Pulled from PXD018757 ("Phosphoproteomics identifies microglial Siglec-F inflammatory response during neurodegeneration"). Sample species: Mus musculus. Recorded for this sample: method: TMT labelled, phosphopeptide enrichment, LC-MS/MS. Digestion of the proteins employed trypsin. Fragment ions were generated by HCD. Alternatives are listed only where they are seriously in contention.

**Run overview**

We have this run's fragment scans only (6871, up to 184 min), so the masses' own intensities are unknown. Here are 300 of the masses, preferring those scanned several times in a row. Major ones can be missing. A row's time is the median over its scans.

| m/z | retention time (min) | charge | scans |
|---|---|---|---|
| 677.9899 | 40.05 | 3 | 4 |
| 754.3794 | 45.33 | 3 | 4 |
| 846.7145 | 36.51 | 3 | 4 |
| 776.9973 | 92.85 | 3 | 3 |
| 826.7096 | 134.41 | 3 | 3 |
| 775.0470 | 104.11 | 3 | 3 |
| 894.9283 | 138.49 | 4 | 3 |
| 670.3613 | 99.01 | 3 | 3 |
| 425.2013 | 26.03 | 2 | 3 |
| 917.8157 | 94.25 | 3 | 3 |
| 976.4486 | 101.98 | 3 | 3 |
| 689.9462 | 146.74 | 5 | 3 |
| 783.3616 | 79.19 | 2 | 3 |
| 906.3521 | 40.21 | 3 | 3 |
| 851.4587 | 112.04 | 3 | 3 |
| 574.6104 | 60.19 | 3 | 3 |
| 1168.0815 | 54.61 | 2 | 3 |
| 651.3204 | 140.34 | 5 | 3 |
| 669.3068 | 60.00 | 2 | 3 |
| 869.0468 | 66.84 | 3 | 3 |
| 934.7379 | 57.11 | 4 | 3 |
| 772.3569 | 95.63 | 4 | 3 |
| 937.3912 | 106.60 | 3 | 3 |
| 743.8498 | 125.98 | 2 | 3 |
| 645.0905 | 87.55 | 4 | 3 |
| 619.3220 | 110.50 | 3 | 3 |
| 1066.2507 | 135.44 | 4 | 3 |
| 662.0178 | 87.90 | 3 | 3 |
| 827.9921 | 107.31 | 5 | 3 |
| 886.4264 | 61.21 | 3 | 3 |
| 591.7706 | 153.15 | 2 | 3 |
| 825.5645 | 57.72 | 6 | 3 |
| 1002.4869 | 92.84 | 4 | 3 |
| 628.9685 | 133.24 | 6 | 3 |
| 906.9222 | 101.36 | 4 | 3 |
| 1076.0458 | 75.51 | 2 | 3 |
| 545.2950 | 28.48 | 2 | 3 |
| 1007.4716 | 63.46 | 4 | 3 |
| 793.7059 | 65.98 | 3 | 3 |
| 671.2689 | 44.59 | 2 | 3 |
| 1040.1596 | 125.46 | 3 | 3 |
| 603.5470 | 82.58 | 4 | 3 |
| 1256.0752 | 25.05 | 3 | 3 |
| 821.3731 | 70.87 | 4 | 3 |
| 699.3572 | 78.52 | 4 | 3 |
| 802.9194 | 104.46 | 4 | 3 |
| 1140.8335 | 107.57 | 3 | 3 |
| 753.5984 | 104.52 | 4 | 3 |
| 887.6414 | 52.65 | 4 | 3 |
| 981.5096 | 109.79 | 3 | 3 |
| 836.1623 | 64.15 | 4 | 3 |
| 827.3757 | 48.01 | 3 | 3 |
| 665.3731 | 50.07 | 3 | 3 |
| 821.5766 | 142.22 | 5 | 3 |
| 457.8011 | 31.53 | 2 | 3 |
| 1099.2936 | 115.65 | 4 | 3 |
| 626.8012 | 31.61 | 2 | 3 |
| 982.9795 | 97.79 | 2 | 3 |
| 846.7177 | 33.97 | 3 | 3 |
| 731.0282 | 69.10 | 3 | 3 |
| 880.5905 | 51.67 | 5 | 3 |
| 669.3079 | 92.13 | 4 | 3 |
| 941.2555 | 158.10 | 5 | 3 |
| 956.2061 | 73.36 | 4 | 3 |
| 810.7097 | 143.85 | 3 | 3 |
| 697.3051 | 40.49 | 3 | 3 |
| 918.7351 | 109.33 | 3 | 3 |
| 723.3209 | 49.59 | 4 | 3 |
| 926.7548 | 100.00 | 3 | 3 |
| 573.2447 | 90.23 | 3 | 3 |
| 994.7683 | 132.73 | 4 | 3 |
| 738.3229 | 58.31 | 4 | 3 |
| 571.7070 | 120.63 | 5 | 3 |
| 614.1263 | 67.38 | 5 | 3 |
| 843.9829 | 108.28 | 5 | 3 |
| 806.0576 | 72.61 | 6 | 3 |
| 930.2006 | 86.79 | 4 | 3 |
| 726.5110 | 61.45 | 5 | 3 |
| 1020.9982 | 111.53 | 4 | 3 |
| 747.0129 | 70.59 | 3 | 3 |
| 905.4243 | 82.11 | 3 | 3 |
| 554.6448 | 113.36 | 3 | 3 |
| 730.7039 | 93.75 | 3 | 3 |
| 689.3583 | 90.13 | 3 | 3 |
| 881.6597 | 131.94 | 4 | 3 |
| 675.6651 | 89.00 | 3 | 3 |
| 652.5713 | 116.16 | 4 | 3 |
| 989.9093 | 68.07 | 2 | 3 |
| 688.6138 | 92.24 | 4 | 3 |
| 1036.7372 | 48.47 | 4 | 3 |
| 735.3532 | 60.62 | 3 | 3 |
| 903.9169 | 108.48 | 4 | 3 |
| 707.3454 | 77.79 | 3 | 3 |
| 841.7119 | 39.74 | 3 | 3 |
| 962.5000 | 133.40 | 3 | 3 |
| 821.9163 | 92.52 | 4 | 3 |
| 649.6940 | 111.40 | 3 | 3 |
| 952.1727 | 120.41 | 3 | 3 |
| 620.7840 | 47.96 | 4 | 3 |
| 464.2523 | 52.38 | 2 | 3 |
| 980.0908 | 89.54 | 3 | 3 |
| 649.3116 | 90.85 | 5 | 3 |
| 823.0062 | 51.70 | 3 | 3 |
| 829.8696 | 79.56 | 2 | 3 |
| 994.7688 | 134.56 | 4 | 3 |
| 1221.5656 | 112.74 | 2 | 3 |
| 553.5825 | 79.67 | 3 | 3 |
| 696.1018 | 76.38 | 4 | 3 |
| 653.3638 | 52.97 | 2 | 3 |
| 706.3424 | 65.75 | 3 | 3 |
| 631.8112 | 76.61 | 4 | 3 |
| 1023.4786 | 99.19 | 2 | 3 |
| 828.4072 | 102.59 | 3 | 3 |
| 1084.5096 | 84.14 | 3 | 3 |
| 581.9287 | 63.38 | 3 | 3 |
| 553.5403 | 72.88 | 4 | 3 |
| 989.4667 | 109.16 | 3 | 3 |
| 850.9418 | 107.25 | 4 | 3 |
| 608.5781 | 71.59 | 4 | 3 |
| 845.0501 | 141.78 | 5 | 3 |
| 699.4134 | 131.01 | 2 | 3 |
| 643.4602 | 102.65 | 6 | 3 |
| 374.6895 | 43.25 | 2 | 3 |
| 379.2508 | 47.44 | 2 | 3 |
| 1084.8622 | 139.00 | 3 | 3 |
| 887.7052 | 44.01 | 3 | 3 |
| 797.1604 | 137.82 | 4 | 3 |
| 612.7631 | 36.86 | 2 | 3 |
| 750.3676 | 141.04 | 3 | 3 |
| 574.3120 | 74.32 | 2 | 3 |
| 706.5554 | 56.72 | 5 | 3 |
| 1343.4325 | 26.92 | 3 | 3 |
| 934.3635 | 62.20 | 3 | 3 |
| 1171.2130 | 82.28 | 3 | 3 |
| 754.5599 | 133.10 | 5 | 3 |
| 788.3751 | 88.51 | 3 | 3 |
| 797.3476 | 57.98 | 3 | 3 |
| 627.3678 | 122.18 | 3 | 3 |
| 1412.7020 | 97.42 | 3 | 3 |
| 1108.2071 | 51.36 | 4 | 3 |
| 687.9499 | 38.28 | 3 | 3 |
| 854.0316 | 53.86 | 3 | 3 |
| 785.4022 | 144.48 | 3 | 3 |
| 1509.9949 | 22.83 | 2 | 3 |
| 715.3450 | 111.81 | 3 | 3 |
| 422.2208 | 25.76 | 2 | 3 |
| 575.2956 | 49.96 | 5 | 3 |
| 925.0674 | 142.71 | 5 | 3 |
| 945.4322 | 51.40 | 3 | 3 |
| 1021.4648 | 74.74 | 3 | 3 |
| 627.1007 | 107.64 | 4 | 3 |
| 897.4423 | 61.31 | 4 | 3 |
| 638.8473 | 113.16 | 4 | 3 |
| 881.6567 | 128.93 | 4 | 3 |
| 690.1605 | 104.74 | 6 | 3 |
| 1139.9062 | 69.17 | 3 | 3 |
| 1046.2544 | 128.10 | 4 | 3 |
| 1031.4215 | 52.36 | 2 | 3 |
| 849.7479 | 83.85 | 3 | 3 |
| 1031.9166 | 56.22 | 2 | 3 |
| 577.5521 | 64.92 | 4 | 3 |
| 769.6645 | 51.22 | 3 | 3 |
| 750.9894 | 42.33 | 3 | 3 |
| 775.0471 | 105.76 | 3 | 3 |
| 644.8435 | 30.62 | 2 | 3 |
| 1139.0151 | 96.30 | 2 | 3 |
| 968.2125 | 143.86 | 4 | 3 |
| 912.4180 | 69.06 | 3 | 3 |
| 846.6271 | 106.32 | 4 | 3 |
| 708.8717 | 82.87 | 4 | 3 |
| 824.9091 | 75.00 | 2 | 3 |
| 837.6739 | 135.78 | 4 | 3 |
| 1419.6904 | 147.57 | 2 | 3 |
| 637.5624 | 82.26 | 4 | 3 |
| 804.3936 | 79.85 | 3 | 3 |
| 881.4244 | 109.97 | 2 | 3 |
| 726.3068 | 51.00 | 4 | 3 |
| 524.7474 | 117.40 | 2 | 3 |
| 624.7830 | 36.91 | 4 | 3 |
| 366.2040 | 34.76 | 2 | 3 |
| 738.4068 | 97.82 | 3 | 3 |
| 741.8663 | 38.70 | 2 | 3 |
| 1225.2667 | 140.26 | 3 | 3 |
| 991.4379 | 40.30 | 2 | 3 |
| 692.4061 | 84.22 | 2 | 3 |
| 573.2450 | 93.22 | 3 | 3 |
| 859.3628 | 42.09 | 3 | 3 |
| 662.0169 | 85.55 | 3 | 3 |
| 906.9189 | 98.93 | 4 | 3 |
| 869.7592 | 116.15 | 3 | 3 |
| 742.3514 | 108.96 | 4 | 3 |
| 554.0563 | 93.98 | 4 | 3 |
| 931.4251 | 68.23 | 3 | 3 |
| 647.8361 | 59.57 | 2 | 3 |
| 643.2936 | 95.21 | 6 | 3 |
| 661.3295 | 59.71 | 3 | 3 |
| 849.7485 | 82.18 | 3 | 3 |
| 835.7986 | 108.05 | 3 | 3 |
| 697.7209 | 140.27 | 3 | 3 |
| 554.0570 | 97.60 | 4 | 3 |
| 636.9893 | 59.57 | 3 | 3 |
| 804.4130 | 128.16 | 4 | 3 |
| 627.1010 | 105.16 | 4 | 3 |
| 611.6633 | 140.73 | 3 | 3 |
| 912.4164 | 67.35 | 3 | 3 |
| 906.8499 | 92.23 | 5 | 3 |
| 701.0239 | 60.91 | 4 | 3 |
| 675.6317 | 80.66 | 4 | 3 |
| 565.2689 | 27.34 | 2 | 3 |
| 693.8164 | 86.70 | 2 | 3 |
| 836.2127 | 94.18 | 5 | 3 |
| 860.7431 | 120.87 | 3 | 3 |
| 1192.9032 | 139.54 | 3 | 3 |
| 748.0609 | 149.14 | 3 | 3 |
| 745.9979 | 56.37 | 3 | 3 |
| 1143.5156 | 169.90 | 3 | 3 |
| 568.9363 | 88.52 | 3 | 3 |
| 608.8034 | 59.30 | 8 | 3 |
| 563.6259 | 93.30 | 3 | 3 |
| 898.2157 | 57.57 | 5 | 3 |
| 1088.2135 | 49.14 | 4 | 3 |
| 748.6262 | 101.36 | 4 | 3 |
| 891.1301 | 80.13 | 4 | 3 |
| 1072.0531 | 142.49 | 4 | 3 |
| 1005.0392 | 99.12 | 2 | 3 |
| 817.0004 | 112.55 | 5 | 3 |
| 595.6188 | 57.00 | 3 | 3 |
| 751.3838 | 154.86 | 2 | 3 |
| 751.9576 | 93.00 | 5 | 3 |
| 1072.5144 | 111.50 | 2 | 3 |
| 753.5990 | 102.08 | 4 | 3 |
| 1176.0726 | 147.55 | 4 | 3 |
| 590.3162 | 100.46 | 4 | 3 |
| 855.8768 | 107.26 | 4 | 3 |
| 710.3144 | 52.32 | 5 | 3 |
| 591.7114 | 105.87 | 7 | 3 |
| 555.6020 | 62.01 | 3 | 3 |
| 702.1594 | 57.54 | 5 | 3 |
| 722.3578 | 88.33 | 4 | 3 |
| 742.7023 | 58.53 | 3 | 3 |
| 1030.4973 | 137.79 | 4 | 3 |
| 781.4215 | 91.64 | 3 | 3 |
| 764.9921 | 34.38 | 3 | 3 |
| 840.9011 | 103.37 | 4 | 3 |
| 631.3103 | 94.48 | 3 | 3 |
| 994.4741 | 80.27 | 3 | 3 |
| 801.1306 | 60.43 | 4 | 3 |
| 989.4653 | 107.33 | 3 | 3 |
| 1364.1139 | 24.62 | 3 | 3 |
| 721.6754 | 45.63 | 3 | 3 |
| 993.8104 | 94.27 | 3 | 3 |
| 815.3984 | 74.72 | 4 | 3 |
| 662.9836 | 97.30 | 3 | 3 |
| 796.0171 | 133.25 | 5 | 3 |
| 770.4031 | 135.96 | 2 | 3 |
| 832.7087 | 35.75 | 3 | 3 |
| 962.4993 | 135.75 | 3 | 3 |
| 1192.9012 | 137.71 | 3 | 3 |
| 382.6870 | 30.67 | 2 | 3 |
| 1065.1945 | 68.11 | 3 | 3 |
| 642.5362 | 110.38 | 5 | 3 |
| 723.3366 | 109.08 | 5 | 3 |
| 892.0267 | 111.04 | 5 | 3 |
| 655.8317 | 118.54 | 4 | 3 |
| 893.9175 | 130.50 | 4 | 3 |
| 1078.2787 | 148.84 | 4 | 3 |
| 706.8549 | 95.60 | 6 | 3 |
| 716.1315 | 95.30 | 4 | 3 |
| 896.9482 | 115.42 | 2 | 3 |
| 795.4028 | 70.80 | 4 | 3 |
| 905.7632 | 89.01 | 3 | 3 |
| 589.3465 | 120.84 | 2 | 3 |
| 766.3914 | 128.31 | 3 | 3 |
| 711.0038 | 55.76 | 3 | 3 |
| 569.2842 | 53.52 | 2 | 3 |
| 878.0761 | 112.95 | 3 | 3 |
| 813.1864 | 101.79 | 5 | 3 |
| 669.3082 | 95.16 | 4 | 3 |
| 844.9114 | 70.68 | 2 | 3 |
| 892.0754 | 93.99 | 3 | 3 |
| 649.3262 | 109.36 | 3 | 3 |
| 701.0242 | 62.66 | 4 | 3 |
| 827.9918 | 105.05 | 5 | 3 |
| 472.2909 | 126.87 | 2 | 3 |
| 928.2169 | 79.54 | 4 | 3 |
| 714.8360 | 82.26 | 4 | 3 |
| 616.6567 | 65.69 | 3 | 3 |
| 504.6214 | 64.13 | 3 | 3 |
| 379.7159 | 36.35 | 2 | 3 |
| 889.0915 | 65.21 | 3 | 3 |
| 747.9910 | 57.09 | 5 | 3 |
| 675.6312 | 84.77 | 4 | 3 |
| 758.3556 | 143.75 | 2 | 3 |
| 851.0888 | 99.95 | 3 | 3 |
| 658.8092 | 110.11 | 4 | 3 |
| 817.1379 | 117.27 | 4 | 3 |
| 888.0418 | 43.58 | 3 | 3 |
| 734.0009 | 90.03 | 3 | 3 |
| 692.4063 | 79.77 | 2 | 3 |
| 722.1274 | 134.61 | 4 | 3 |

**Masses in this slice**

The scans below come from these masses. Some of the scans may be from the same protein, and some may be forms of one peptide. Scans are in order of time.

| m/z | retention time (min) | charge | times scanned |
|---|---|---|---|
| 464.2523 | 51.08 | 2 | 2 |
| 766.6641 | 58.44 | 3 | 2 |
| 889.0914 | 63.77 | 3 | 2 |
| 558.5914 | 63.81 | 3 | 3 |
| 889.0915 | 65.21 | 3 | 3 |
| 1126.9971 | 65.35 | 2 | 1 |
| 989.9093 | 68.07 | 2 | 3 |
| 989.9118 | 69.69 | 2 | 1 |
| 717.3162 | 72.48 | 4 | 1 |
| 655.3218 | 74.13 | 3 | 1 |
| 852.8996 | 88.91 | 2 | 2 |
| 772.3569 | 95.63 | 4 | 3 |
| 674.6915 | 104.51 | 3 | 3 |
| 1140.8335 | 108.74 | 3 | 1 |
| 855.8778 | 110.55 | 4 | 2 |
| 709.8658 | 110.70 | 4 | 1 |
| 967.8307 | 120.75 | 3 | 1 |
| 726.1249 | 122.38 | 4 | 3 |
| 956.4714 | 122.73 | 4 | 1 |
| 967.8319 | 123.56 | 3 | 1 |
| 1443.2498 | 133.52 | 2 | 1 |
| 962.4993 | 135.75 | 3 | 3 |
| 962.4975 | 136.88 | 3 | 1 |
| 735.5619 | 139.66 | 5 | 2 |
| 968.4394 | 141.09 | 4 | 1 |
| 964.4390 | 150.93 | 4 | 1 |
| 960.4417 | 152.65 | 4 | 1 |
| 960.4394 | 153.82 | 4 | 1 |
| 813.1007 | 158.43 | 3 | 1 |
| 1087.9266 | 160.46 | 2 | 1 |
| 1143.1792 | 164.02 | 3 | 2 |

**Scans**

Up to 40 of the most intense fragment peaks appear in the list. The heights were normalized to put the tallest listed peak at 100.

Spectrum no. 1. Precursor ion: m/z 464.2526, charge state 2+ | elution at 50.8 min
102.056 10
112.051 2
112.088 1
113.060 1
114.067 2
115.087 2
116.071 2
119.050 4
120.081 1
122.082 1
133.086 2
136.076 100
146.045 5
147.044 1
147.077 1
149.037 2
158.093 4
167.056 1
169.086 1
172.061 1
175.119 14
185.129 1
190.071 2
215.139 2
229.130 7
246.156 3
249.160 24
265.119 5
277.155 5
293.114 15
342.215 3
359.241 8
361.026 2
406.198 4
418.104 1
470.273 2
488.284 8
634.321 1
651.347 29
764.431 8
First choice: unassigned

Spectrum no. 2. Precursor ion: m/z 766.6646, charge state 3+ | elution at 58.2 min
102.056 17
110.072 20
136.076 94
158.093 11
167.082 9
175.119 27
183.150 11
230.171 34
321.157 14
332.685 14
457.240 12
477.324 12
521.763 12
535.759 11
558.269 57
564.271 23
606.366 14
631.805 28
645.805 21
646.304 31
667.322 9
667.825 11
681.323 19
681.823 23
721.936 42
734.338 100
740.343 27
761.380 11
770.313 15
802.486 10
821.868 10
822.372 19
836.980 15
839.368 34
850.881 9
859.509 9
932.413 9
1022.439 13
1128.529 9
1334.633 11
First choice: (tmt)-YRDNYEGYAPS(ph)DGYYR (90%)
Ion assignments:
mz,ion
136.08,immonium Y
558.27,y(4)
230.17,cleaved tag
839.37,y(7)-H3PO4
646.30,b(8) 2+ 13C
175.12,y(1)
564.27,b(7) 2+
681.82,b(9) 2+ 13C
645.81,b(8) 2+
822.37,b(12)-H3PO4 2+ 13C
681.32,b(9) 2+
102.06,immonium E
321.16,y(2)-NH3
332.69,b(3) 2+
535.76,b(6) 2+
761.38,b(4)-NH3
158.09,y(1)-NH3
821.87,b(12)-H3PO4 2+

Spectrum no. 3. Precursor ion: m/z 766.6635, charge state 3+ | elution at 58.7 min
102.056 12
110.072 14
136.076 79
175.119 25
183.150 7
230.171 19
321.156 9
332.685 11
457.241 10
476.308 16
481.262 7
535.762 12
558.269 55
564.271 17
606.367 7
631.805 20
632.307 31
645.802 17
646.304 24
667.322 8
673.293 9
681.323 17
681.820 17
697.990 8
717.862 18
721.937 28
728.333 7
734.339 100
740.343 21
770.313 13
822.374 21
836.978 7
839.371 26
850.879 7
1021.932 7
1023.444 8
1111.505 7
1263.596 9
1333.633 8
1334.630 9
Same precursor as scan 2. The peaks in common include that scan's b(3) 2+, b(6) 2+, b(7) 2+, b(8) 2+, b(9) 2+, y(1) and y(4).
First choice: (tmt)-YRDNYEGYAPS(ph)DGYYR (99%)
Ion assignments:
mz,ion
136.08,immonium Y
558.27,y(4)
839.37,y(7)-H3PO4
175.12,y(1)
646.30,b(8) 2+ 13C
230.17,cleaved tag
681.32,b(9) 2+
681.82,b(9) 2+ 13C
564.27,b(7) 2+
645.80,b(8) 2+
102.06,immonium E
535.76,b(6) 2+
332.69,b(3) 2+
673.29,y(5)
321.16,y(2)-NH3

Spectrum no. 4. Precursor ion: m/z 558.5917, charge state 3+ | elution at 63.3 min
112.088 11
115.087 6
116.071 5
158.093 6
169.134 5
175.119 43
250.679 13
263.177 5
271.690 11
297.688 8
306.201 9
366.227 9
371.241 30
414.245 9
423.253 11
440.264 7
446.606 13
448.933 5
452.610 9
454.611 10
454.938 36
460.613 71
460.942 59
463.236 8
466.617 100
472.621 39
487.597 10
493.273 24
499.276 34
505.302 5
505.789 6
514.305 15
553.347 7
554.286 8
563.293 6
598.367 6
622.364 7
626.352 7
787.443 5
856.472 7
First choice: unassigned

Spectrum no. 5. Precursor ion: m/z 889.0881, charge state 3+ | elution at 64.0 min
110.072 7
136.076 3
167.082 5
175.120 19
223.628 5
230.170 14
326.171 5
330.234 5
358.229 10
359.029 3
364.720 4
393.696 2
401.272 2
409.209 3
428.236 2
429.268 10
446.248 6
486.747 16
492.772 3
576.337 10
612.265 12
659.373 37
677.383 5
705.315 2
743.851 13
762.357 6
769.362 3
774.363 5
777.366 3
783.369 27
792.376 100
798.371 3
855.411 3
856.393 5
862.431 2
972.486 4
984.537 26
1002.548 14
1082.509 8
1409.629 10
First choice: (tmt)-QAFT(ph)PIDPPSGSADVSPAGDRDR (90%)
Ion assignments:
mz,ion
792.38,y(16) 2+
659.37,b(4)-H3PO4
783.37,y(16)-H2O 2+
984.54,b(7)-H3PO4
175.12,y(1)
486.75,y(9) 2+
230.17,cleaved tag
743.85,y(15) 2+
429.27,b(2)
576.34,b(3)
358.23,b(1)
1082.51,b(7)
446.25,y(3)
330.23,a(1)
856.39,y(8)-NH3
223.63,y(3) 2+
326.17,PID internal
972.49,y(9)
855.41,y(8)-H2O
769.36,y(7)-NH3
428.24,y(3)-H2O
393.70,y(7) 2+
401.27,a(2)

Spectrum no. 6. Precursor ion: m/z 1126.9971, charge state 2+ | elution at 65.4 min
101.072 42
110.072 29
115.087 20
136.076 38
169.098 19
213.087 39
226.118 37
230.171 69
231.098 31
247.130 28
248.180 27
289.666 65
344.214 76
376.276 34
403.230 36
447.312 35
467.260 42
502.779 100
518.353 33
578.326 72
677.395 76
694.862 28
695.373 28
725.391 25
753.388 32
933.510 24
First choice: no confident match

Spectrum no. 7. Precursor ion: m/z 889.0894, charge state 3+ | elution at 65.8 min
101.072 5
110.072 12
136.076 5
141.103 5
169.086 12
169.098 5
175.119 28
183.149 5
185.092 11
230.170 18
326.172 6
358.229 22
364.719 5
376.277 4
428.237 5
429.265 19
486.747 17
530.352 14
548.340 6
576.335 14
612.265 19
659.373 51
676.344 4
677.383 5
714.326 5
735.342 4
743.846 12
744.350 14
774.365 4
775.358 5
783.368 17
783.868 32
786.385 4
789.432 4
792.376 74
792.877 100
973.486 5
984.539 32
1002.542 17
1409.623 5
The same precursor as scan 5, but 2 min later. Shared peaks include scan 5's b(1), b(2), b(3), y(1), y(9) 2+, y(15) 2+ and y(16) 2+.
First choice: (tmt)-QAFT(ph)PIDPPSGSADVSPAGDRDR (60%); (tmt)-QAFTPIDPPSGS(ph)ADVSPAGDRDR (15%); (tmt)-QAFTPIDPPS(ph)GSADVSPAGDRDR (10%)
Ion assignments under the best match:
mz,ion
792.88,y(16) 2+ 13C
792.38,y(16) 2+
659.37,b(4)-H3PO4
984.54,b(7)-H3PO4
783.87,y(16)-NH3 2+
175.12,y(1)
358.23,b(1)
429.27,b(2)
230.17,cleaved tag
486.75,y(9) 2+
783.37,y(16)-H2O 2+
576.34,b(3)
744.35,y(15) 2+ 13C
743.85,y(15) 2+
185.09,PS internal
548.34,a(3)
326.17,PID internal
169.10,PA internal
101.07,immonium Q
428.24,y(3)-H2O
141.10,PA-CO internal
735.34,y(15)-NH3 2+
786.39,y(7)

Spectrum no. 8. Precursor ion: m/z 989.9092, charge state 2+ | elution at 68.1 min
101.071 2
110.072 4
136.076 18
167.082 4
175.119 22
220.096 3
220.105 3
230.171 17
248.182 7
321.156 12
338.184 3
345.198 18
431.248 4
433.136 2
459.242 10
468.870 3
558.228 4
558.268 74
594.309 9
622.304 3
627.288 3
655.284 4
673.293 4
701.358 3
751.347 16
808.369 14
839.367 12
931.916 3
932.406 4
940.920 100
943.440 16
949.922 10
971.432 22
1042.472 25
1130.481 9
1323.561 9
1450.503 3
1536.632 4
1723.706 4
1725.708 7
Against scan 3, the neutral mass is about 319.16 Da lighter. The peaks in common include scan 3's y(1), y(4) and y(5).
First choice: (tmt)-DNYEGYAPS(ph)DGYYR (99%)
Ion assignments:
mz,ion
940.92,precursor-H3PO4 2+
558.27,y(4)
1042.47,b(7)
175.12,y(1)
971.43,b(6)
136.08,immonium Y
345.20,b(1)
230.17,cleaved tag
943.44,a(6)
751.35,b(4)
808.37,b(5)
839.37,y(7)-H3PO4
321.16,y(2)-NH3
459.24,b(2)
1323.56,b(10)-H3PO4
594.31,a(3)
1536.63,y(13)-H3PO4
673.29,y(5)
655.28,y(5)-H2O
431.25,a(2)
338.18,y(2)
622.30,b(3)

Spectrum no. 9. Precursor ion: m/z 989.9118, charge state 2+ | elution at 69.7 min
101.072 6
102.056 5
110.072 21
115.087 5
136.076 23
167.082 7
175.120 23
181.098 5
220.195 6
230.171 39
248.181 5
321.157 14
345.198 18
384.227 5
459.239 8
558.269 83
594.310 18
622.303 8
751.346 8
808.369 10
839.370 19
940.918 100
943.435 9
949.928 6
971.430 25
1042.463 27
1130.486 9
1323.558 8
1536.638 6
The same precursor as scan 8, but 2 min later. Shared peaks include scan 8's b(2), b(3), b(4), b(5), b(6), b(7), y(1) and y(4).
First choice: (tmt)-DNYEGYAPS(ph)DGYYR (99%)
Ion assignments:
mz,ion
940.92,precursor-H3PO4 2+
558.27,y(4)
230.17,cleaved tag
1042.46,b(7)
971.43,b(6)
175.12,y(1)
136.08,immonium Y
839.37,y(7)-H3PO4
594.31,a(3)
345.20,b(1)
321.16,y(2)-NH3
808.37,b(5)
943.44,a(6)
1130.49,y(10)-H3PO4
622.30,b(3)
751.35,b(4)
1323.56,b(10)-H3PO4
459.24,b(2)
1536.64,y(13)-H3PO4
102.06,immonium E

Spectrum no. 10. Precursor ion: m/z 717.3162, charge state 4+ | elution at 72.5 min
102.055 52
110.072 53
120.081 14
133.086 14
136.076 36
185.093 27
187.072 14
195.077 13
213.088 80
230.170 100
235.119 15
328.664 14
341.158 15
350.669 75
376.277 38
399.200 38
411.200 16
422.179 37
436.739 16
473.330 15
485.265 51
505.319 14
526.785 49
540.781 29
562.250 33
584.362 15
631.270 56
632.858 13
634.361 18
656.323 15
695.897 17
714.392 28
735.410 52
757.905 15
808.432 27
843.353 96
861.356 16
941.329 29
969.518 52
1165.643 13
First choice: (tmt)-GC(cam)DS(ph)PDPDTSYVLT(ph)PHTEEK(tmt) (99%)
Ion assignments:
mz,ion
230.17,cleaved tag
843.35,b(6)-H3PO4
213.09,PD internal
631.27,b(4)-H3PO4
110.07,immonium H
735.41,y(4)
102.06,immonium E
969.52,y(6)
485.27,y(6) 2+
526.79,y(7)-H3PO4 2+
376.28,y(1)
136.08,immonium Y
562.25,b(3)
941.33,b(6)
714.39,y(10)-H3PO4 2+
185.09,PD-CO internal
808.43,y(12)-H3PO4 2+
634.36,y(3)
436.74,y(5) 2+
235.12,PH internal
757.91,y(11)-H3PO4 2+
505.32,y(2)
1165.64,y(8)-H3PO4
632.86,y(9)-H3PO4 2+

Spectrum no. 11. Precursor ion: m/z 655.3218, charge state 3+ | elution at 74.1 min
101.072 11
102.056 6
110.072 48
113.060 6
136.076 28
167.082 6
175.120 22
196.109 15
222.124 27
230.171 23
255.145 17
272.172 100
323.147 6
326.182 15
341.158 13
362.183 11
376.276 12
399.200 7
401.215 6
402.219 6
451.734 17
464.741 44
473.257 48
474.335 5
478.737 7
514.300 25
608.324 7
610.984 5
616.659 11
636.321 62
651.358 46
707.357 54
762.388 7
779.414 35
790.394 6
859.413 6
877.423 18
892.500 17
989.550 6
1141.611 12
First choice: (tmt)-DGAYATS(ph)PLQHLEPR (85%); (tmt)-DGAYAT(ph)SPLQHLEPR (10%)
Ion assignments under the best match:
mz,ion
272.17,y(2)
636.32,b(4)
707.36,b(5)
110.07,immonium H
473.26,b(3)
651.36,y(5)
779.41,y(6)
136.08,immonium Y
514.30,y(4)
230.17,cleaved tag
175.12,y(1)
877.42,b(7)-H3PO4
255.15,y(2)-NH3
892.50,y(7)
326.18,y(5) 2+
101.07,immonium Q
762.39,y(6)-NH3
608.32,a(4)
102.06,immonium E
989.55,y(8)
402.22,b(2)
790.39,b(6)-H2O
401.22,y(3)

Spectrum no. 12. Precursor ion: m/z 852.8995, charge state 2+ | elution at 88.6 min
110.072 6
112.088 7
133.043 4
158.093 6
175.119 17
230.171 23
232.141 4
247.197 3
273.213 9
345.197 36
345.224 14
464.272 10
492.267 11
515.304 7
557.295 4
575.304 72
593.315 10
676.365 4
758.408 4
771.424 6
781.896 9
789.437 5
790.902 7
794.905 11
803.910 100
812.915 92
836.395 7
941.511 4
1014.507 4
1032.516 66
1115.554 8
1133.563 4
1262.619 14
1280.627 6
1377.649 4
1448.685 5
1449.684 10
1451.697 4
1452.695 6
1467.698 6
First choice: (tmt)-DFT(ph)PVC(cam)TTELGR (99%)
Ion assignments:
mz,ion
803.91,precursor-H3PO4 2+
1032.52,y(9)
345.20,b(1)
230.17,cleaved tag
175.12,y(1)
1262.62,y(11)-H3PO4
345.22,y(3)
492.27,b(2)
464.27,a(2)
1115.55,y(10)-H3PO4
836.40,y(7)
112.09,immonium R-NH3
158.09,y(1)-NH3
771.42,b(5)-H3PO4
1014.51,y(9)-H2O
232.14,y(2)
676.37,y(6)
133.04,immonium C(cam)

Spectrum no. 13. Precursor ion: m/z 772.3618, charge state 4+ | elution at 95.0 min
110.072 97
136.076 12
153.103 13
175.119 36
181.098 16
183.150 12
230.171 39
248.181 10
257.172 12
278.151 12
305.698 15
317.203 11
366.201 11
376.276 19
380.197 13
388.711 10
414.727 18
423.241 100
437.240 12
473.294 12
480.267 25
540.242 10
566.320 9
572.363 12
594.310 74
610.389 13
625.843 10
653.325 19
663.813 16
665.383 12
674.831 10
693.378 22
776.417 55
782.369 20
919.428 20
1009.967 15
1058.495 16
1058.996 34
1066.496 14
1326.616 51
First choice: (tmt)-SYNVT(ph)PPPIEESHPYFHEIYSDR (99%)
Ion assignments:
mz,ion
110.07,immonium H
594.31,b(3)
776.42,b(5)-H3PO4
1326.62,y(10)
230.17,cleaved tag
175.12,y(1)
1059.00,y(17) 2+ 13C
480.27,b(2)
693.38,b(4)
919.43,y(7)
782.37,y(6)
653.33,y(5)
1058.50,y(17) 2+
663.81,y(10) 2+
1009.97,y(16) 2+
1066.50,y(8)
136.08,immonium Y
437.24,PPIE internal
665.38,a(4)
317.20,b(1)
540.24,y(4)
566.32,a(3)

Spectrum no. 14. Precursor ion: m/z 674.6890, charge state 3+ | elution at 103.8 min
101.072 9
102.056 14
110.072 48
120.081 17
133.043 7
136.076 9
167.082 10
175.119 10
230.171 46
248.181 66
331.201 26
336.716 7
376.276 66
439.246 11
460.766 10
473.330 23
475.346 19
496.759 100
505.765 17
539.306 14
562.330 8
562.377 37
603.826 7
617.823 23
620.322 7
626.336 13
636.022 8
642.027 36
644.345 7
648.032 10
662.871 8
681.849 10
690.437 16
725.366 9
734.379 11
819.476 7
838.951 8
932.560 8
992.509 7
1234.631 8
First choice: (tmt)-PSYS(ph)RSK(tmt)SISASGR isolated at M+1 (20%); (tmt)-DSFQIATLIC(cam)S(ph)TK(tmt) (10%); (tmt)-DSFQIATLIC(cam)ST(ph)K(tmt) (5%)
Ion assignments under the best match:
mz,ion
230.17,cleaved tag
175.12,y(1)
136.08,immonium Y

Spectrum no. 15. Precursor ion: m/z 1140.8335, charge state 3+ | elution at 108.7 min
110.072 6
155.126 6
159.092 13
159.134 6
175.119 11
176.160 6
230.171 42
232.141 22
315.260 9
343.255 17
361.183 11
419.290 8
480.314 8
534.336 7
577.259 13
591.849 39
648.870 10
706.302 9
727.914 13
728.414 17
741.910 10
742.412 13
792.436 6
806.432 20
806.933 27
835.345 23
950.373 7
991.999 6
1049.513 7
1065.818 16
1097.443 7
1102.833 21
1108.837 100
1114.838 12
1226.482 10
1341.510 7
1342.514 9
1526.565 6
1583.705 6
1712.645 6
First choice: (tmt)-LHK(tmt)TEDGGWEWS(ph)DDEFDEESEEGR (99%)
Ion assignments:
mz,ion
230.17,cleaved tag
591.85,b(6) 2+
806.93,b(10) 2+ 13C
835.35,y(7)
232.14,y(2)
806.43,b(10) 2+
343.26,b(1)
159.09,immonium W
577.26,y(5)
742.41,b(9) 2+ 13C
175.12,y(1)
361.18,y(3)
648.87,b(8) 2+
1226.48,y(10)
741.91,b(9) 2+
1342.51,y(11) 13C
315.26,a(1)
706.30,y(6)
480.31,b(2)
419.29,b(3) 2+
1341.51,y(11)
950.37,y(8)
534.34,b(5) 2+
1097.44,y(9)
110.07,immonium H

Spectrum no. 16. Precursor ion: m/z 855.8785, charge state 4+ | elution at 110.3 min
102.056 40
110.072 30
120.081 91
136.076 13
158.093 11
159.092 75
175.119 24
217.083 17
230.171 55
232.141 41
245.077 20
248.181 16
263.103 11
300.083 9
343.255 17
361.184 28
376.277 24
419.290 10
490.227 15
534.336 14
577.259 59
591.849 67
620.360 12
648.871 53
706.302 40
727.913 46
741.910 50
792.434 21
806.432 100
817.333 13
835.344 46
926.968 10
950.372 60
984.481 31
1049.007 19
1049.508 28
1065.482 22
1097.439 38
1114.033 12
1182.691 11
The same neutral mass as scan 15, at another charge, but 2 min later. The peaks in common include that scan's y(1), y(2), y(3), y(5), y(6), y(7), y(8) and y(9).
First choice: (tmt)-LHK(tmt)TEDGGWEWS(ph)DDEFDEESEEGR (99%)
Ion assignments:
mz,ion
806.43,b(10) 2+
120.08,immonium F
159.09,immonium W
591.85,b(6) 2+
950.37,y(8)
577.26,y(5)
230.17,cleaved tag
648.87,b(8) 2+
741.91,b(9) 2+
835.34,y(7)
232.14,y(2)
102.06,immonium E
706.30,y(6)
1097.44,y(9)
110.07,immonium H
361.18,y(3)
1049.51,b(14)-H3PO4 2+ 13C
175.12,y(1)
245.08,ED internal
1049.01,b(14)-H3PO4 2+
217.08,ES internal
343.26,b(1)
490.23,y(4)
534.34,b(5) 2+
817.33,y(7)-H2O
620.36,b(7) 2+
158.09,y(1)-NH3
1182.69,b(6)
263.10,FD internal
419.29,b(3) 2+

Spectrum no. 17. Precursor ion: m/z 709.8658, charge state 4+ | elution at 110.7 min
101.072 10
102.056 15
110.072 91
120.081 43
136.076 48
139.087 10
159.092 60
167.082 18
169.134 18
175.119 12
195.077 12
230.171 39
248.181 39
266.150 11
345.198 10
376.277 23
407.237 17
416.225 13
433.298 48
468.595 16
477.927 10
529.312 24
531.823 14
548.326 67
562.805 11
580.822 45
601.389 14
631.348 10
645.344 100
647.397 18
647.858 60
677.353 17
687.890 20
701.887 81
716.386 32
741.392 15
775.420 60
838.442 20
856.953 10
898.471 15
First choice: no reliable match

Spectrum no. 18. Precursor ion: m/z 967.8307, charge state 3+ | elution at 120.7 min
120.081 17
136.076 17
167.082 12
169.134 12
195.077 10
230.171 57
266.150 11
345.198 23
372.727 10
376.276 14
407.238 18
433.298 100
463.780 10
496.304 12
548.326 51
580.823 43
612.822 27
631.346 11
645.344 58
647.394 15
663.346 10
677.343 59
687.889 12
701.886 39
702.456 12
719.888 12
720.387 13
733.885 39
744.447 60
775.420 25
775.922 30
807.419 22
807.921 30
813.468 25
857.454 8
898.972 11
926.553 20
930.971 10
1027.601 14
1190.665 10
First choice: (tmt)-DK(tmt)PM(ox)YDEIFYTLS(ph)PVDGK(tmt) (99%)
Ion assignments:
mz,ion
433.30,y(2)
744.45,y(5)
677.34,b(7) 2+
230.17,cleaved tag
548.33,y(3)
733.89,b(8) 2+
807.92,b(9) 2+ 13C
612.82,b(6) 2+
813.47,y(6)-H3PO4
345.20,b(1)
807.42,b(9) 2+
926.55,y(7)-H3PO4
407.24,y(6)-H3PO4 2+
120.08,immonium F
136.08,immonium Y
647.39,y(4)
376.28,y(1)
1027.60,y(8)-H3PO4
702.46,b(2)
266.15,y(3)-NH3 2+
1190.67,y(9)-H3PO4
372.73,y(5) 2+
463.78,y(7)-H3PO4 2+

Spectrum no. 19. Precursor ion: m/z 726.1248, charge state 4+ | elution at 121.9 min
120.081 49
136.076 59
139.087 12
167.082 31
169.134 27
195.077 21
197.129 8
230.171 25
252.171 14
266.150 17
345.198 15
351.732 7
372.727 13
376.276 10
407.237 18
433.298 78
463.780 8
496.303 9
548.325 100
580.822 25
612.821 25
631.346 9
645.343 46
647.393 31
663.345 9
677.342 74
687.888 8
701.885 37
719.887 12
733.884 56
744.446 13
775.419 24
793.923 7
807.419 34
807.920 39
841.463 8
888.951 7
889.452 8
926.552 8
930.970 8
Same neutral mass as scan 18, in a different charge state. Recurring here: that scan's b(8) 2+, b(9) 2+, y(1), y(2), y(3), y(4), y(5) and y(5) 2+.
First choice: (tmt)-DK(tmt)PM(ox)YDEIFYTLS(ph)PVDGK(tmt) (99%)
Ion assignments:
mz,ion
548.33,y(3)
433.30,y(2)
677.34,b(7) 2+
136.08,immonium Y
733.88,b(8) 2+
120.08,immonium F
807.92,b(9) 2+ 13C
807.42,b(9) 2+
647.39,y(4)
169.13,PV-CO internal
230.17,cleaved tag
612.82,b(6) 2+
407.24,y(6)-H3PO4 2+
266.15,y(3)-NH3 2+
345.20,b(1)
372.73,y(5) 2+
744.45,y(5)
376.28,y(1)
926.55,y(7)-H3PO4
463.78,y(7)-H3PO4 2+
889.45,b(10) 2+ 13C
197.13,PV internal
351.73,b(2) 2+
888.95,b(10) 2+

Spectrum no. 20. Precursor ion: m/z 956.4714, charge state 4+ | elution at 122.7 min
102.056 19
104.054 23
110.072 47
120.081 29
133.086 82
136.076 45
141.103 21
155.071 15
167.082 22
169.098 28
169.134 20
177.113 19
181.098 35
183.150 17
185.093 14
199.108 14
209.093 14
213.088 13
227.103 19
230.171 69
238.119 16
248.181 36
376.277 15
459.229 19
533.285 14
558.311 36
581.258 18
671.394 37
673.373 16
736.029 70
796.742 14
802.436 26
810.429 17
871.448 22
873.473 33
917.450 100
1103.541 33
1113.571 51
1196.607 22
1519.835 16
First choice: (tmt)-AAADLMAYC(cam)EAHAK(tmt)EDPLLT(ph)PVPASENPFR (90%)
Ion assignments:
mz,ion
917.45,y(8)
736.03,b(16) 3+
230.17,cleaved tag
1113.57,y(10)
110.07,immonium H
136.08,immonium Y
671.39,b(5)
558.31,b(4)
873.47,b(7)
1103.54,b(16) 2+
120.08,immonium F
169.10,PA internal
802.44,b(6)
104.05,immonium M
1196.61,y(11)-H3PO4
141.10,PA-CO internal
102.06,immonium E
459.23,y(8) 2+
1519.84,y(14)-H3PO4
673.37,AK(tmt)ED internal
185.09,DP-CO internal
533.29,y(4)
213.09,DP internal

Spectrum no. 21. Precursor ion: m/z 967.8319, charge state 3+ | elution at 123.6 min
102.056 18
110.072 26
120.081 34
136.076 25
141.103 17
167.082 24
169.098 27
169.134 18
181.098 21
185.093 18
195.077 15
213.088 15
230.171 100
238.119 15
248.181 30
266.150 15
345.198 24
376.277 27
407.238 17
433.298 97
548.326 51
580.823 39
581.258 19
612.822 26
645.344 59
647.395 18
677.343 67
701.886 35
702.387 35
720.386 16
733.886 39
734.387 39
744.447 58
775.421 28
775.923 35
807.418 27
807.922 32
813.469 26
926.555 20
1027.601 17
The same precursor as scan 18, but 3 min later. Shared peaks include scan 18's b(7) 2+, b(8) 2+, b(9) 2+, y(1), y(2), y(3), y(4) and y(5).
First choice: (tmt)-DK(tmt)PM(ox)YDEIFYTLS(ph)PVDGK(tmt) (99%)
Ion assignments:
mz,ion
230.17,cleaved tag
433.30,y(2)
677.34,b(7) 2+
744.45,y(5)
548.33,y(3)
734.39,b(8) 2+ 13C
733.89,b(8) 2+
120.08,immonium F
807.92,b(9) 2+ 13C
376.28,y(1)
807.42,b(9) 2+
612.82,b(6) 2+
813.47,y(6)-H3PO4
136.08,immonium Y
345.20,b(1)
926.56,y(7)-H3PO4
102.06,immonium E
647.40,y(4)
407.24,y(6)-H3PO4 2+
1027.60,y(8)-H3PO4
266.15,y(3)-NH3 2+

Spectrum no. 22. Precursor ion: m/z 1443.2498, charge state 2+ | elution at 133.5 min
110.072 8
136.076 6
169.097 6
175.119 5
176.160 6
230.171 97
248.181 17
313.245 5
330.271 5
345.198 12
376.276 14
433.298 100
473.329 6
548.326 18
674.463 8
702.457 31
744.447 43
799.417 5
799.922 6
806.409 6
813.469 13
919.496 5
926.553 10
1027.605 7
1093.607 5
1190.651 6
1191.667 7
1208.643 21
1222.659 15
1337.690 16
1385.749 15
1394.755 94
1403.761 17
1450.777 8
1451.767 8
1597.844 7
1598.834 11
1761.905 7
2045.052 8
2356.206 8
Relative to scan 19, the neutral mass is about 15.99 Da lighter. The peaks in common include that scan's b(1), y(1), y(2), y(3) and y(5). Moved by the same mass, divided by the ion's charge: that scan's b(9) 2+ to 799.42.
First choice: (tmt)-DK(tmt)PMYDEIFYTLS(ph)PVDGK(tmt) (99%)
Ion assignments:
mz,ion
433.30,y(2)
230.17,cleaved tag
744.45,y(5)
702.46,b(2)
1208.64,b(6)
548.33,y(3)
1337.69,b(7)
376.28,y(1)
813.47,y(6)-H3PO4
345.20,b(1)
1598.83,b(9) 13C
926.55,y(7)-H3PO4
1450.78,b(8)
674.46,a(2)
1027.61,y(8)-H3PO4
1597.84,b(9)
799.92,b(9) 2+ 13C
136.08,immonium Y
799.42,b(9) 2+
1093.61,b(5)

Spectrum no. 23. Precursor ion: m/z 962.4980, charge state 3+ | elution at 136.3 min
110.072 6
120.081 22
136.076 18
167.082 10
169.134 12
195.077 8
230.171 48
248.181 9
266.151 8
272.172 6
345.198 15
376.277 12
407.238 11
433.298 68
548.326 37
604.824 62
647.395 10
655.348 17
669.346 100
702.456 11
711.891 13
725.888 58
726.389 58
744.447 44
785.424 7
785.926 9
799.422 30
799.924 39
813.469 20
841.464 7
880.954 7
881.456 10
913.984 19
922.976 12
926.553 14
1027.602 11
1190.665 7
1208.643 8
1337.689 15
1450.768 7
The same neutral mass as scan 22, at another charge, but 3 min later. The peaks in common include that scan's b(6), b(7), b(8), b(9) 2+, y(1), y(2), y(3) and y(5).
First choice: (tmt)-DK(tmt)PMYDEIFYTLS(ph)PVDGK(tmt) (99%)
Ion assignments:
mz,ion
669.35,b(7) 2+
433.30,y(2)
604.82,b(6) 2+
726.39,b(8) 2+ 13C
725.89,b(8) 2+
230.17,cleaved tag
744.45,y(5)
799.92,b(9) 2+ 13C
548.33,y(3)
799.42,b(9) 2+
120.08,immonium F
813.47,y(6)-H3PO4
136.08,immonium Y
345.20,b(1)
1337.69,b(7)
926.55,y(7)-H3PO4
376.28,y(1)
1027.60,y(8)-H3PO4
702.46,b(2)
407.24,y(6)-H3PO4 2+
647.40,y(4)
881.46,b(10) 2+ 13C
1208.64,b(6)
266.15,y(3)-NH3 2+
1450.77,b(8)
1190.67,y(9)-H3PO4
880.95,b(10) 2+

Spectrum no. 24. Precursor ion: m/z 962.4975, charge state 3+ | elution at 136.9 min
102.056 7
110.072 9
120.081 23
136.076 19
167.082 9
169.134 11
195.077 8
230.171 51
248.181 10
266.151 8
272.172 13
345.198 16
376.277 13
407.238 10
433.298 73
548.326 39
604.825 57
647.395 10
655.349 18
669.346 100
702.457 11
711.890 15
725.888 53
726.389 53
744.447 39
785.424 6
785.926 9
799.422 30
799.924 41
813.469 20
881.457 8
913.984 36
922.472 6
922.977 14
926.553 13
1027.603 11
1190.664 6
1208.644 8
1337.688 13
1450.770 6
The same precursor as scan 23. Shared peaks include scan 23's b(8), b(8) 2+, b(9) 2+, y(1), y(2), y(3), y(4) and y(5).
First choice: (tmt)-DK(tmt)PMYDEIFYTLS(ph)PVDGK(tmt) (99%)
Ion assignments:
mz,ion
669.35,b(7) 2+
433.30,y(2)
604.83,b(6) 2+
726.39,b(8) 2+ 13C
725.89,b(8) 2+
230.17,cleaved tag
799.92,b(9) 2+ 13C
744.45,y(5)
548.33,y(3)
799.42,b(9) 2+
120.08,immonium F
813.47,y(6)-H3PO4
136.08,immonium Y
345.20,b(1)
376.28,y(1)
926.55,y(7)-H3PO4
1337.69,b(7)
1027.60,y(8)-H3PO4
702.46,b(2)
647.40,y(4)
407.24,y(6)-H3PO4 2+
1208.64,b(6)
266.15,y(3)-NH3 2+
102.06,immonium E
1190.66,y(9)-H3PO4
1450.77,b(8)
922.47,b(11)-H2O 2+

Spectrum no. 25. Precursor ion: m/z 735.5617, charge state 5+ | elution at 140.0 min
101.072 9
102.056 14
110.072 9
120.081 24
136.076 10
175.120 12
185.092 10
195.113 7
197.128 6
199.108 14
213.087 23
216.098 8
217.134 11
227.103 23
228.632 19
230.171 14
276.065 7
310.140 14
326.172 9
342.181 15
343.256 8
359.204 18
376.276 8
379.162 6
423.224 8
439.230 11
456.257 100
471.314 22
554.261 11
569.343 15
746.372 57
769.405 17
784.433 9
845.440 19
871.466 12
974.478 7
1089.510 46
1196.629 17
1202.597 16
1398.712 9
First choice: (tmt)-LQC(cam)DVEDIIT(ph)PEPETSPPFPDLSSQLPPSR (55%); (tmt)-LQC(cam)DVEDIITPEPETS(ph)PPFPDLSSQLPPSR (35%); (tmt)-LQC(cam)DVEDIITPEPET(ph)SPPFPDLSSQLPPSR (5%)
Ion assignments under the best match:
mz,ion
456.26,y(4)
746.37,b(4)
1089.51,b(7)
120.08,immonium F
213.09,PD internal
227.10,PE internal
471.31,b(2)
845.44,b(5)
228.63,y(4) 2+
359.20,y(3)
1196.63,y(11)
769.41,y(14) 2+
1202.60,b(8)
569.34,y(5)
342.18,y(3)-NH3
102.06,immonium E
230.17,cleaved tag
199.11,PE-CO internal
871.47,y(8)
175.12,y(1)
554.26,PPFPD internal
439.23,y(4)-NH3
185.09,SP internal
1398.71,b(10)-H3PO4
784.43,y(7)
101.07,immonium Q
326.17,PDL internal
343.26,b(1)
216.10,SQ internal
276.07,C(cam)D internal
195.11,PP internal
974.48,b(6)

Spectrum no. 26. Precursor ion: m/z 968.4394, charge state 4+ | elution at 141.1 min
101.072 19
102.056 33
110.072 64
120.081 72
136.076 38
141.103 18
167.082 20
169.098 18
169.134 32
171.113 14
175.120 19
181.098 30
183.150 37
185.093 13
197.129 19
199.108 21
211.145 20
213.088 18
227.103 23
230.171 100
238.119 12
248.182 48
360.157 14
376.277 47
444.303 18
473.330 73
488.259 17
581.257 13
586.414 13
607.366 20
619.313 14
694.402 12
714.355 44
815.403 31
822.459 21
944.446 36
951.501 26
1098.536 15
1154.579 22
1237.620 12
First choice: (tmt)-LTYSQEM(ox)C(cam)DNIQDM(ox)LGDLFT(ph)PIETPEAQNR (90%)
Ion assignments:
mz,ion
230.17,cleaved tag
120.08,immonium F
714.36,y(6)
136.08,immonium Y
944.45,y(8)
102.06,immonium E
815.40,y(7)
951.50,b(6)
1154.58,y(10)
822.46,b(5)
607.37,b(3)
175.12,y(1)
101.07,immonium Q
444.30,b(2)
488.26,y(4)
1098.54,b(7)
619.31,y(11)-H3PO4 2+
1237.62,y(11)-H3PO4
694.40,b(4)

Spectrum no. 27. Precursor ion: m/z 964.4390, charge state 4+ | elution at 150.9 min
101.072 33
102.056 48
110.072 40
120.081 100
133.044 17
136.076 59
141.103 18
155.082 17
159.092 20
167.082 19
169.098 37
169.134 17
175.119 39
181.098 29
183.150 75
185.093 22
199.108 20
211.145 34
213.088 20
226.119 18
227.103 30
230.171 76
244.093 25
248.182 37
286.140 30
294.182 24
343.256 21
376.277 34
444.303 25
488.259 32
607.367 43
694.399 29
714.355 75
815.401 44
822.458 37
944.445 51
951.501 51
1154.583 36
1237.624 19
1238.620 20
Relative to scan 26, this peptide measures about 16.00 Da lighter. The peaks in common include that scan's b(5), b(6), y(1), y(4), y(6), y(7), y(8) and y(10).
First choice: (tmt)-LTYSQEM(ox)C(cam)DNIQDMLGDLFT(ph)PIETPEAQNR (50%); (tmt)-LTYSQEMC(cam)DNIQDM(ox)LGDLFT(ph)PIETPEAQNR (40%)
Ion assignments under the best match:
mz,ion
120.08,immonium F
230.17,cleaved tag
714.36,y(6)
183.15,PI-CO internal
136.08,immonium Y
944.45,y(8)
951.50,b(6)
102.06,immonium E
815.40,y(7)
607.37,b(3)
175.12,y(1)
822.46,b(5)
1154.58,y(10)
211.15,PI internal
101.07,immonium Q
488.26,y(4)
227.10,PE internal
286.14,LGD internal
694.40,b(4)
181.10,TP-H2O internal
244.09,QD internal
444.30,b(2)
343.26,b(1)
199.11,TP internal
1238.62,y(11)-H3PO4 13C
1237.62,y(11)-H3PO4
133.04,immonium C(cam)

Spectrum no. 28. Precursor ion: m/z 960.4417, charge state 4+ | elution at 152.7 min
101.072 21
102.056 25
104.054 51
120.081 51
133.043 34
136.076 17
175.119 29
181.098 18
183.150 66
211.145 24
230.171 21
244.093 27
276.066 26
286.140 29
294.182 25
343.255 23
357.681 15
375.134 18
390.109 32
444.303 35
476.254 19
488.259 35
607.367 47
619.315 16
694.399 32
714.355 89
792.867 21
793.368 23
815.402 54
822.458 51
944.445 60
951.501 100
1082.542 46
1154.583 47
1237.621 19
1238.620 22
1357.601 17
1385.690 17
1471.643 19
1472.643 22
Relative to scan 26, this peptide measures about 31.99 Da lighter. Recurring here: that scan's b(5), b(6), y(1), y(4), y(6), y(7), y(8) and y(10).
First choice: (tmt)-LTYSQEMC(cam)DNIQDMLGDLFT(ph)PIETPEAQNR (99%)
Ion assignments:
mz,ion
951.50,b(6)
714.36,y(6)
183.15,PI-CO internal
944.45,y(8)
815.40,y(7)
120.08,immonium F
822.46,b(5)
104.05,immonium M
607.37,b(3)
1154.58,y(10)
1082.54,b(7)
444.30,b(2)
488.26,y(4)
133.04,immonium C(cam)
694.40,b(4)
390.11,C(cam)DN internal
175.12,y(1)
286.14,LGD internal
244.09,QD internal
276.07,C(cam)D internal
102.06,immonium E
211.15,PI internal
343.26,b(1)
1238.62,y(11)-H3PO4 13C
1472.64,b(10) 13C
230.17,cleaved tag
101.07,immonium Q
1471.64,b(10)
1237.62,y(11)-H3PO4
375.13,QDM internal
1357.60,b(9)
136.08,immonium Y
619.32,y(11)-H3PO4 2+
357.68,y(6) 2+

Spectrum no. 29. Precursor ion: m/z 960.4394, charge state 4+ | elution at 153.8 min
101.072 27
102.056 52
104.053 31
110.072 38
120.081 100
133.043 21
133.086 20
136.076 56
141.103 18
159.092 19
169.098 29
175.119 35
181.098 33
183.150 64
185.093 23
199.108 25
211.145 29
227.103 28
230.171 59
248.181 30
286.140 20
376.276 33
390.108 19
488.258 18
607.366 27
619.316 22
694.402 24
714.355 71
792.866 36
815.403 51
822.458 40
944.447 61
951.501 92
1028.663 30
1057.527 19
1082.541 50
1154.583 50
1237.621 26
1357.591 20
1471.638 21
Same precursor as scan 28. Shared peaks include scan 28's b(9), b(10), y(1), y(4), y(6), y(7), y(8) and y(10).
First choice: (tmt)-LTYSQEMC(cam)DNIQDMLGDLFT(ph)PIETPEAQNR (99%)
Ion assignments:
mz,ion
120.08,immonium F
951.50,b(6)
714.36,y(6)
183.15,PI-CO internal
944.45,y(8)
230.17,cleaved tag
136.08,immonium Y
102.06,immonium E
815.40,y(7)
1154.58,y(10)
1082.54,b(7)
822.46,b(5)
175.12,y(1)
181.10,TP-H2O internal
104.05,immonium M
211.15,PI internal
227.10,PE internal
101.07,immonium Q
607.37,b(3)
1237.62,y(11)-H3PO4
199.11,TP internal
694.40,b(4)
619.32,y(11)-H3PO4 2+
133.04,immonium C(cam)
1471.64,b(10)
286.14,LGD internal
1357.59,b(9)
390.11,C(cam)DN internal
1057.53,y(9)
488.26,y(4)

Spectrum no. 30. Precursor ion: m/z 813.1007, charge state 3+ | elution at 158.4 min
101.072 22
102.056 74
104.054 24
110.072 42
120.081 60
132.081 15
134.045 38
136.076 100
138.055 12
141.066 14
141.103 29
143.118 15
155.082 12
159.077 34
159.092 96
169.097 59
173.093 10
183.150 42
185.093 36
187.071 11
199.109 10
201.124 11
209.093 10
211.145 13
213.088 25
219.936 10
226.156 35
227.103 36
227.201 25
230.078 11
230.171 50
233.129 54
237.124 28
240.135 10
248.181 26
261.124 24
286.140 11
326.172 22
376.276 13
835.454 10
First choice: unknown

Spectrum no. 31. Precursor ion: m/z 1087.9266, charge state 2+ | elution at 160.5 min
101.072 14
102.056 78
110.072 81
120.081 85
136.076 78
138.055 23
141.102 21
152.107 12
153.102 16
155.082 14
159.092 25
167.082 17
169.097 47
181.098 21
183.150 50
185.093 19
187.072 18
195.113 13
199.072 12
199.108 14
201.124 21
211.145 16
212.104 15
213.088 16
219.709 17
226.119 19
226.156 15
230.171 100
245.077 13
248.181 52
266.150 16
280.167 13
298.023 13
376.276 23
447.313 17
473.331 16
First choice: no reliable match

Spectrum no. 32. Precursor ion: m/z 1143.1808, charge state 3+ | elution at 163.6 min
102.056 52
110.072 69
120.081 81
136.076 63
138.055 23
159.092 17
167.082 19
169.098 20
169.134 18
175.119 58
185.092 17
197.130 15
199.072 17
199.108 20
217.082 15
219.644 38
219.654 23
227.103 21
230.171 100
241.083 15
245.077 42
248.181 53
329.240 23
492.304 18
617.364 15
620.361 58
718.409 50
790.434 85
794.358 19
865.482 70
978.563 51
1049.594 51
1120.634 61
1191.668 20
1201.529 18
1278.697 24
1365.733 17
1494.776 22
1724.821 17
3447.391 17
First choice: (tmt)-VYQTS(ph)PTDEDEEDDESSAAALFTSELLR (80%); (tmt)-VYQT(ph)SPTDEDEEDDESSAAALFTSELLR (15%)
Ion assignments under the best match:
mz,ion
230.17,cleaved tag
790.43,b(5)-H3PO4
120.08,immonium F
865.48,y(7)
136.08,immonium Y
1120.63,y(10)
620.36,b(3)
175.12,y(1)
102.06,immonium E
1049.59,y(9)
978.56,y(8)
718.41,y(6)
245.08,DE internal
1278.70,y(12)
329.24,b(1)
1494.78,y(14)
199.11,PT internal
1191.67,y(11)
492.30,b(2)
1201.53,b(8)
1365.73,y(13)
1724.82,y(16)
199.07,TD-H2O internal
217.08,TD internal
617.36,y(5)

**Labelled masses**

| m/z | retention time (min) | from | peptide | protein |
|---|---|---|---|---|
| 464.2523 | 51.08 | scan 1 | unknown | - |
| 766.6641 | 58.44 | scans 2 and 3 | (tmt)-YRDNYEGYAPS(ph)DGYYR | Sv2b |
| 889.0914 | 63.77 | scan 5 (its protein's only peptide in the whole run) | (tmt)-QAFT(ph)PIDPPSGSADVSPAGDRDR | Tsc1 (rests on one peptide) |
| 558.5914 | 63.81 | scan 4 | unknown | - |
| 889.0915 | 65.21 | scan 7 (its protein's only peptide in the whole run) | (tmt)-QAFT(ph)PIDPPSGSADVSPAGDRDR (site uncertain) | Tsc1 (rests on one peptide) |
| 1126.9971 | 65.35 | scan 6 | unknown | - |
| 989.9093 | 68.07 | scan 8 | (tmt)-DNYEGYAPS(ph)DGYYR | Sv2b |
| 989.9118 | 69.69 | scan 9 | (tmt)-DNYEGYAPS(ph)DGYYR | Sv2b |
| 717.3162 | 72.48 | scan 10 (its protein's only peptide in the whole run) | (tmt)-GC(cam)DS(ph)PDPDTSYVLT(ph)PHTEEK(tmt) | Mef2a (rests on one peptide) |
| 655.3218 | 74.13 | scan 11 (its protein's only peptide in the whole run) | (tmt)-DGAYATS(ph)PLQHLEPR (site uncertain) | RIKEN cDNA B630019K06 gene (Q7TNS5) (rests on one peptide) |
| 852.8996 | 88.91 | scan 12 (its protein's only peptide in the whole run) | (tmt)-DFT(ph)PVC(cam)TTELGR | Prdx6 (rests on one peptide) |
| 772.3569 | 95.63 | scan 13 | (tmt)-SYNVT(ph)PPPIEESHPYFHEIYSDR | Bpgm |
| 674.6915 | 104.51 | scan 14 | (tmt)-PSYS(ph)RSK(tmt)SISASGR isolated at M+1 (only a guess) | - |
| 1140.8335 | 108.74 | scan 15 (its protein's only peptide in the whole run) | (tmt)-LHK(tmt)TEDGGWEWS(ph)DDEFDEESEEGR | Oxsr1 (rests on one peptide) |
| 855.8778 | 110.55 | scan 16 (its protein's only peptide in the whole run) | (tmt)-LHK(tmt)TEDGGWEWS(ph)DDEFDEESEEGR | Oxsr1 (rests on one peptide) |
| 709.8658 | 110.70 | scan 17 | unknown | - |
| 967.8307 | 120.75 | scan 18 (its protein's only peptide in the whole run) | (tmt)-DK(tmt)PM(ox)YDEIFYTLS(ph)PVDGK(tmt) | Ehd3 (rests on one peptide) |
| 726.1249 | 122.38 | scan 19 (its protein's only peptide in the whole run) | (tmt)-DK(tmt)PM(ox)YDEIFYTLS(ph)PVDGK(tmt) | Ehd3 (rests on one peptide) |
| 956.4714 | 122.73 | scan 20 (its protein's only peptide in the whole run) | (tmt)-AAADLMAYC(cam)EAHAK(tmt)EDPLLT(ph)PVPASENPFR | Gng2 (rests on one peptide) |
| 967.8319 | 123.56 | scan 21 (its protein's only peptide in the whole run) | (tmt)-DK(tmt)PM(ox)YDEIFYTLS(ph)PVDGK(tmt) | Ehd3 (rests on one peptide) |
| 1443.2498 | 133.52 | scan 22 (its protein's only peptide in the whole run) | (tmt)-DK(tmt)PMYDEIFYTLS(ph)PVDGK(tmt) | Ehd3 (rests on one peptide) |
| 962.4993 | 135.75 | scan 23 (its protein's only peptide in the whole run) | (tmt)-DK(tmt)PMYDEIFYTLS(ph)PVDGK(tmt) | Ehd3 (rests on one peptide) |
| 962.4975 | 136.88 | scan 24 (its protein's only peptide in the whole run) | (tmt)-DK(tmt)PMYDEIFYTLS(ph)PVDGK(tmt) | Ehd3 (rests on one peptide) |
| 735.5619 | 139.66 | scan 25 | (tmt)-LQC(cam)DVEDIIT(ph)PEPETSPPFPDLSSQLPPSR (site uncertain) | Stxbp5l |
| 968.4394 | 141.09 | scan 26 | (tmt)-LTYSQEM(ox)C(cam)DNIQDM(ox)LGDLFT(ph)PIETPEAQNR | Stxbp5l |
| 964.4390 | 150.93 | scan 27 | (tmt)-LTYSQEM(ox)C(cam)DNIQDMLGDLFT(ph)PIETPEAQNR (site uncertain) | Stxbp5l |
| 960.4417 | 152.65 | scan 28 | (tmt)-LTYSQEMC(cam)DNIQDMLGDLFT(ph)PIETPEAQNR | Stxbp5l |
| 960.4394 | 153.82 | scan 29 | (tmt)-LTYSQEMC(cam)DNIQDMLGDLFT(ph)PIETPEAQNR | Stxbp5l |
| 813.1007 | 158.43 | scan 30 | unknown | - |
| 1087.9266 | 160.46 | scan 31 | unknown | - |
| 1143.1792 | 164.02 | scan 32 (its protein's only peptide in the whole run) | (tmt)-VYQTS(ph)PTDEDEEDDESSAAALFTSELLR (site uncertain) | Tnik (rests on one peptide) |

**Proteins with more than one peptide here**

- Scans 2, 3, 8 and 9: 2 peptides of Synaptic vesicle glycoprotein 2B (Sv2b, Q8BG39). These scans cover residues 6-21 of its 683 residues.
- Scans 25, 26, 27, 28 and 29: 2 peptides of Syntaxin-binding protein 5-like (Stxbp5l, Q5DQR4). These scans cover residues 558-587 and 1050-1079 of its 1185 residues.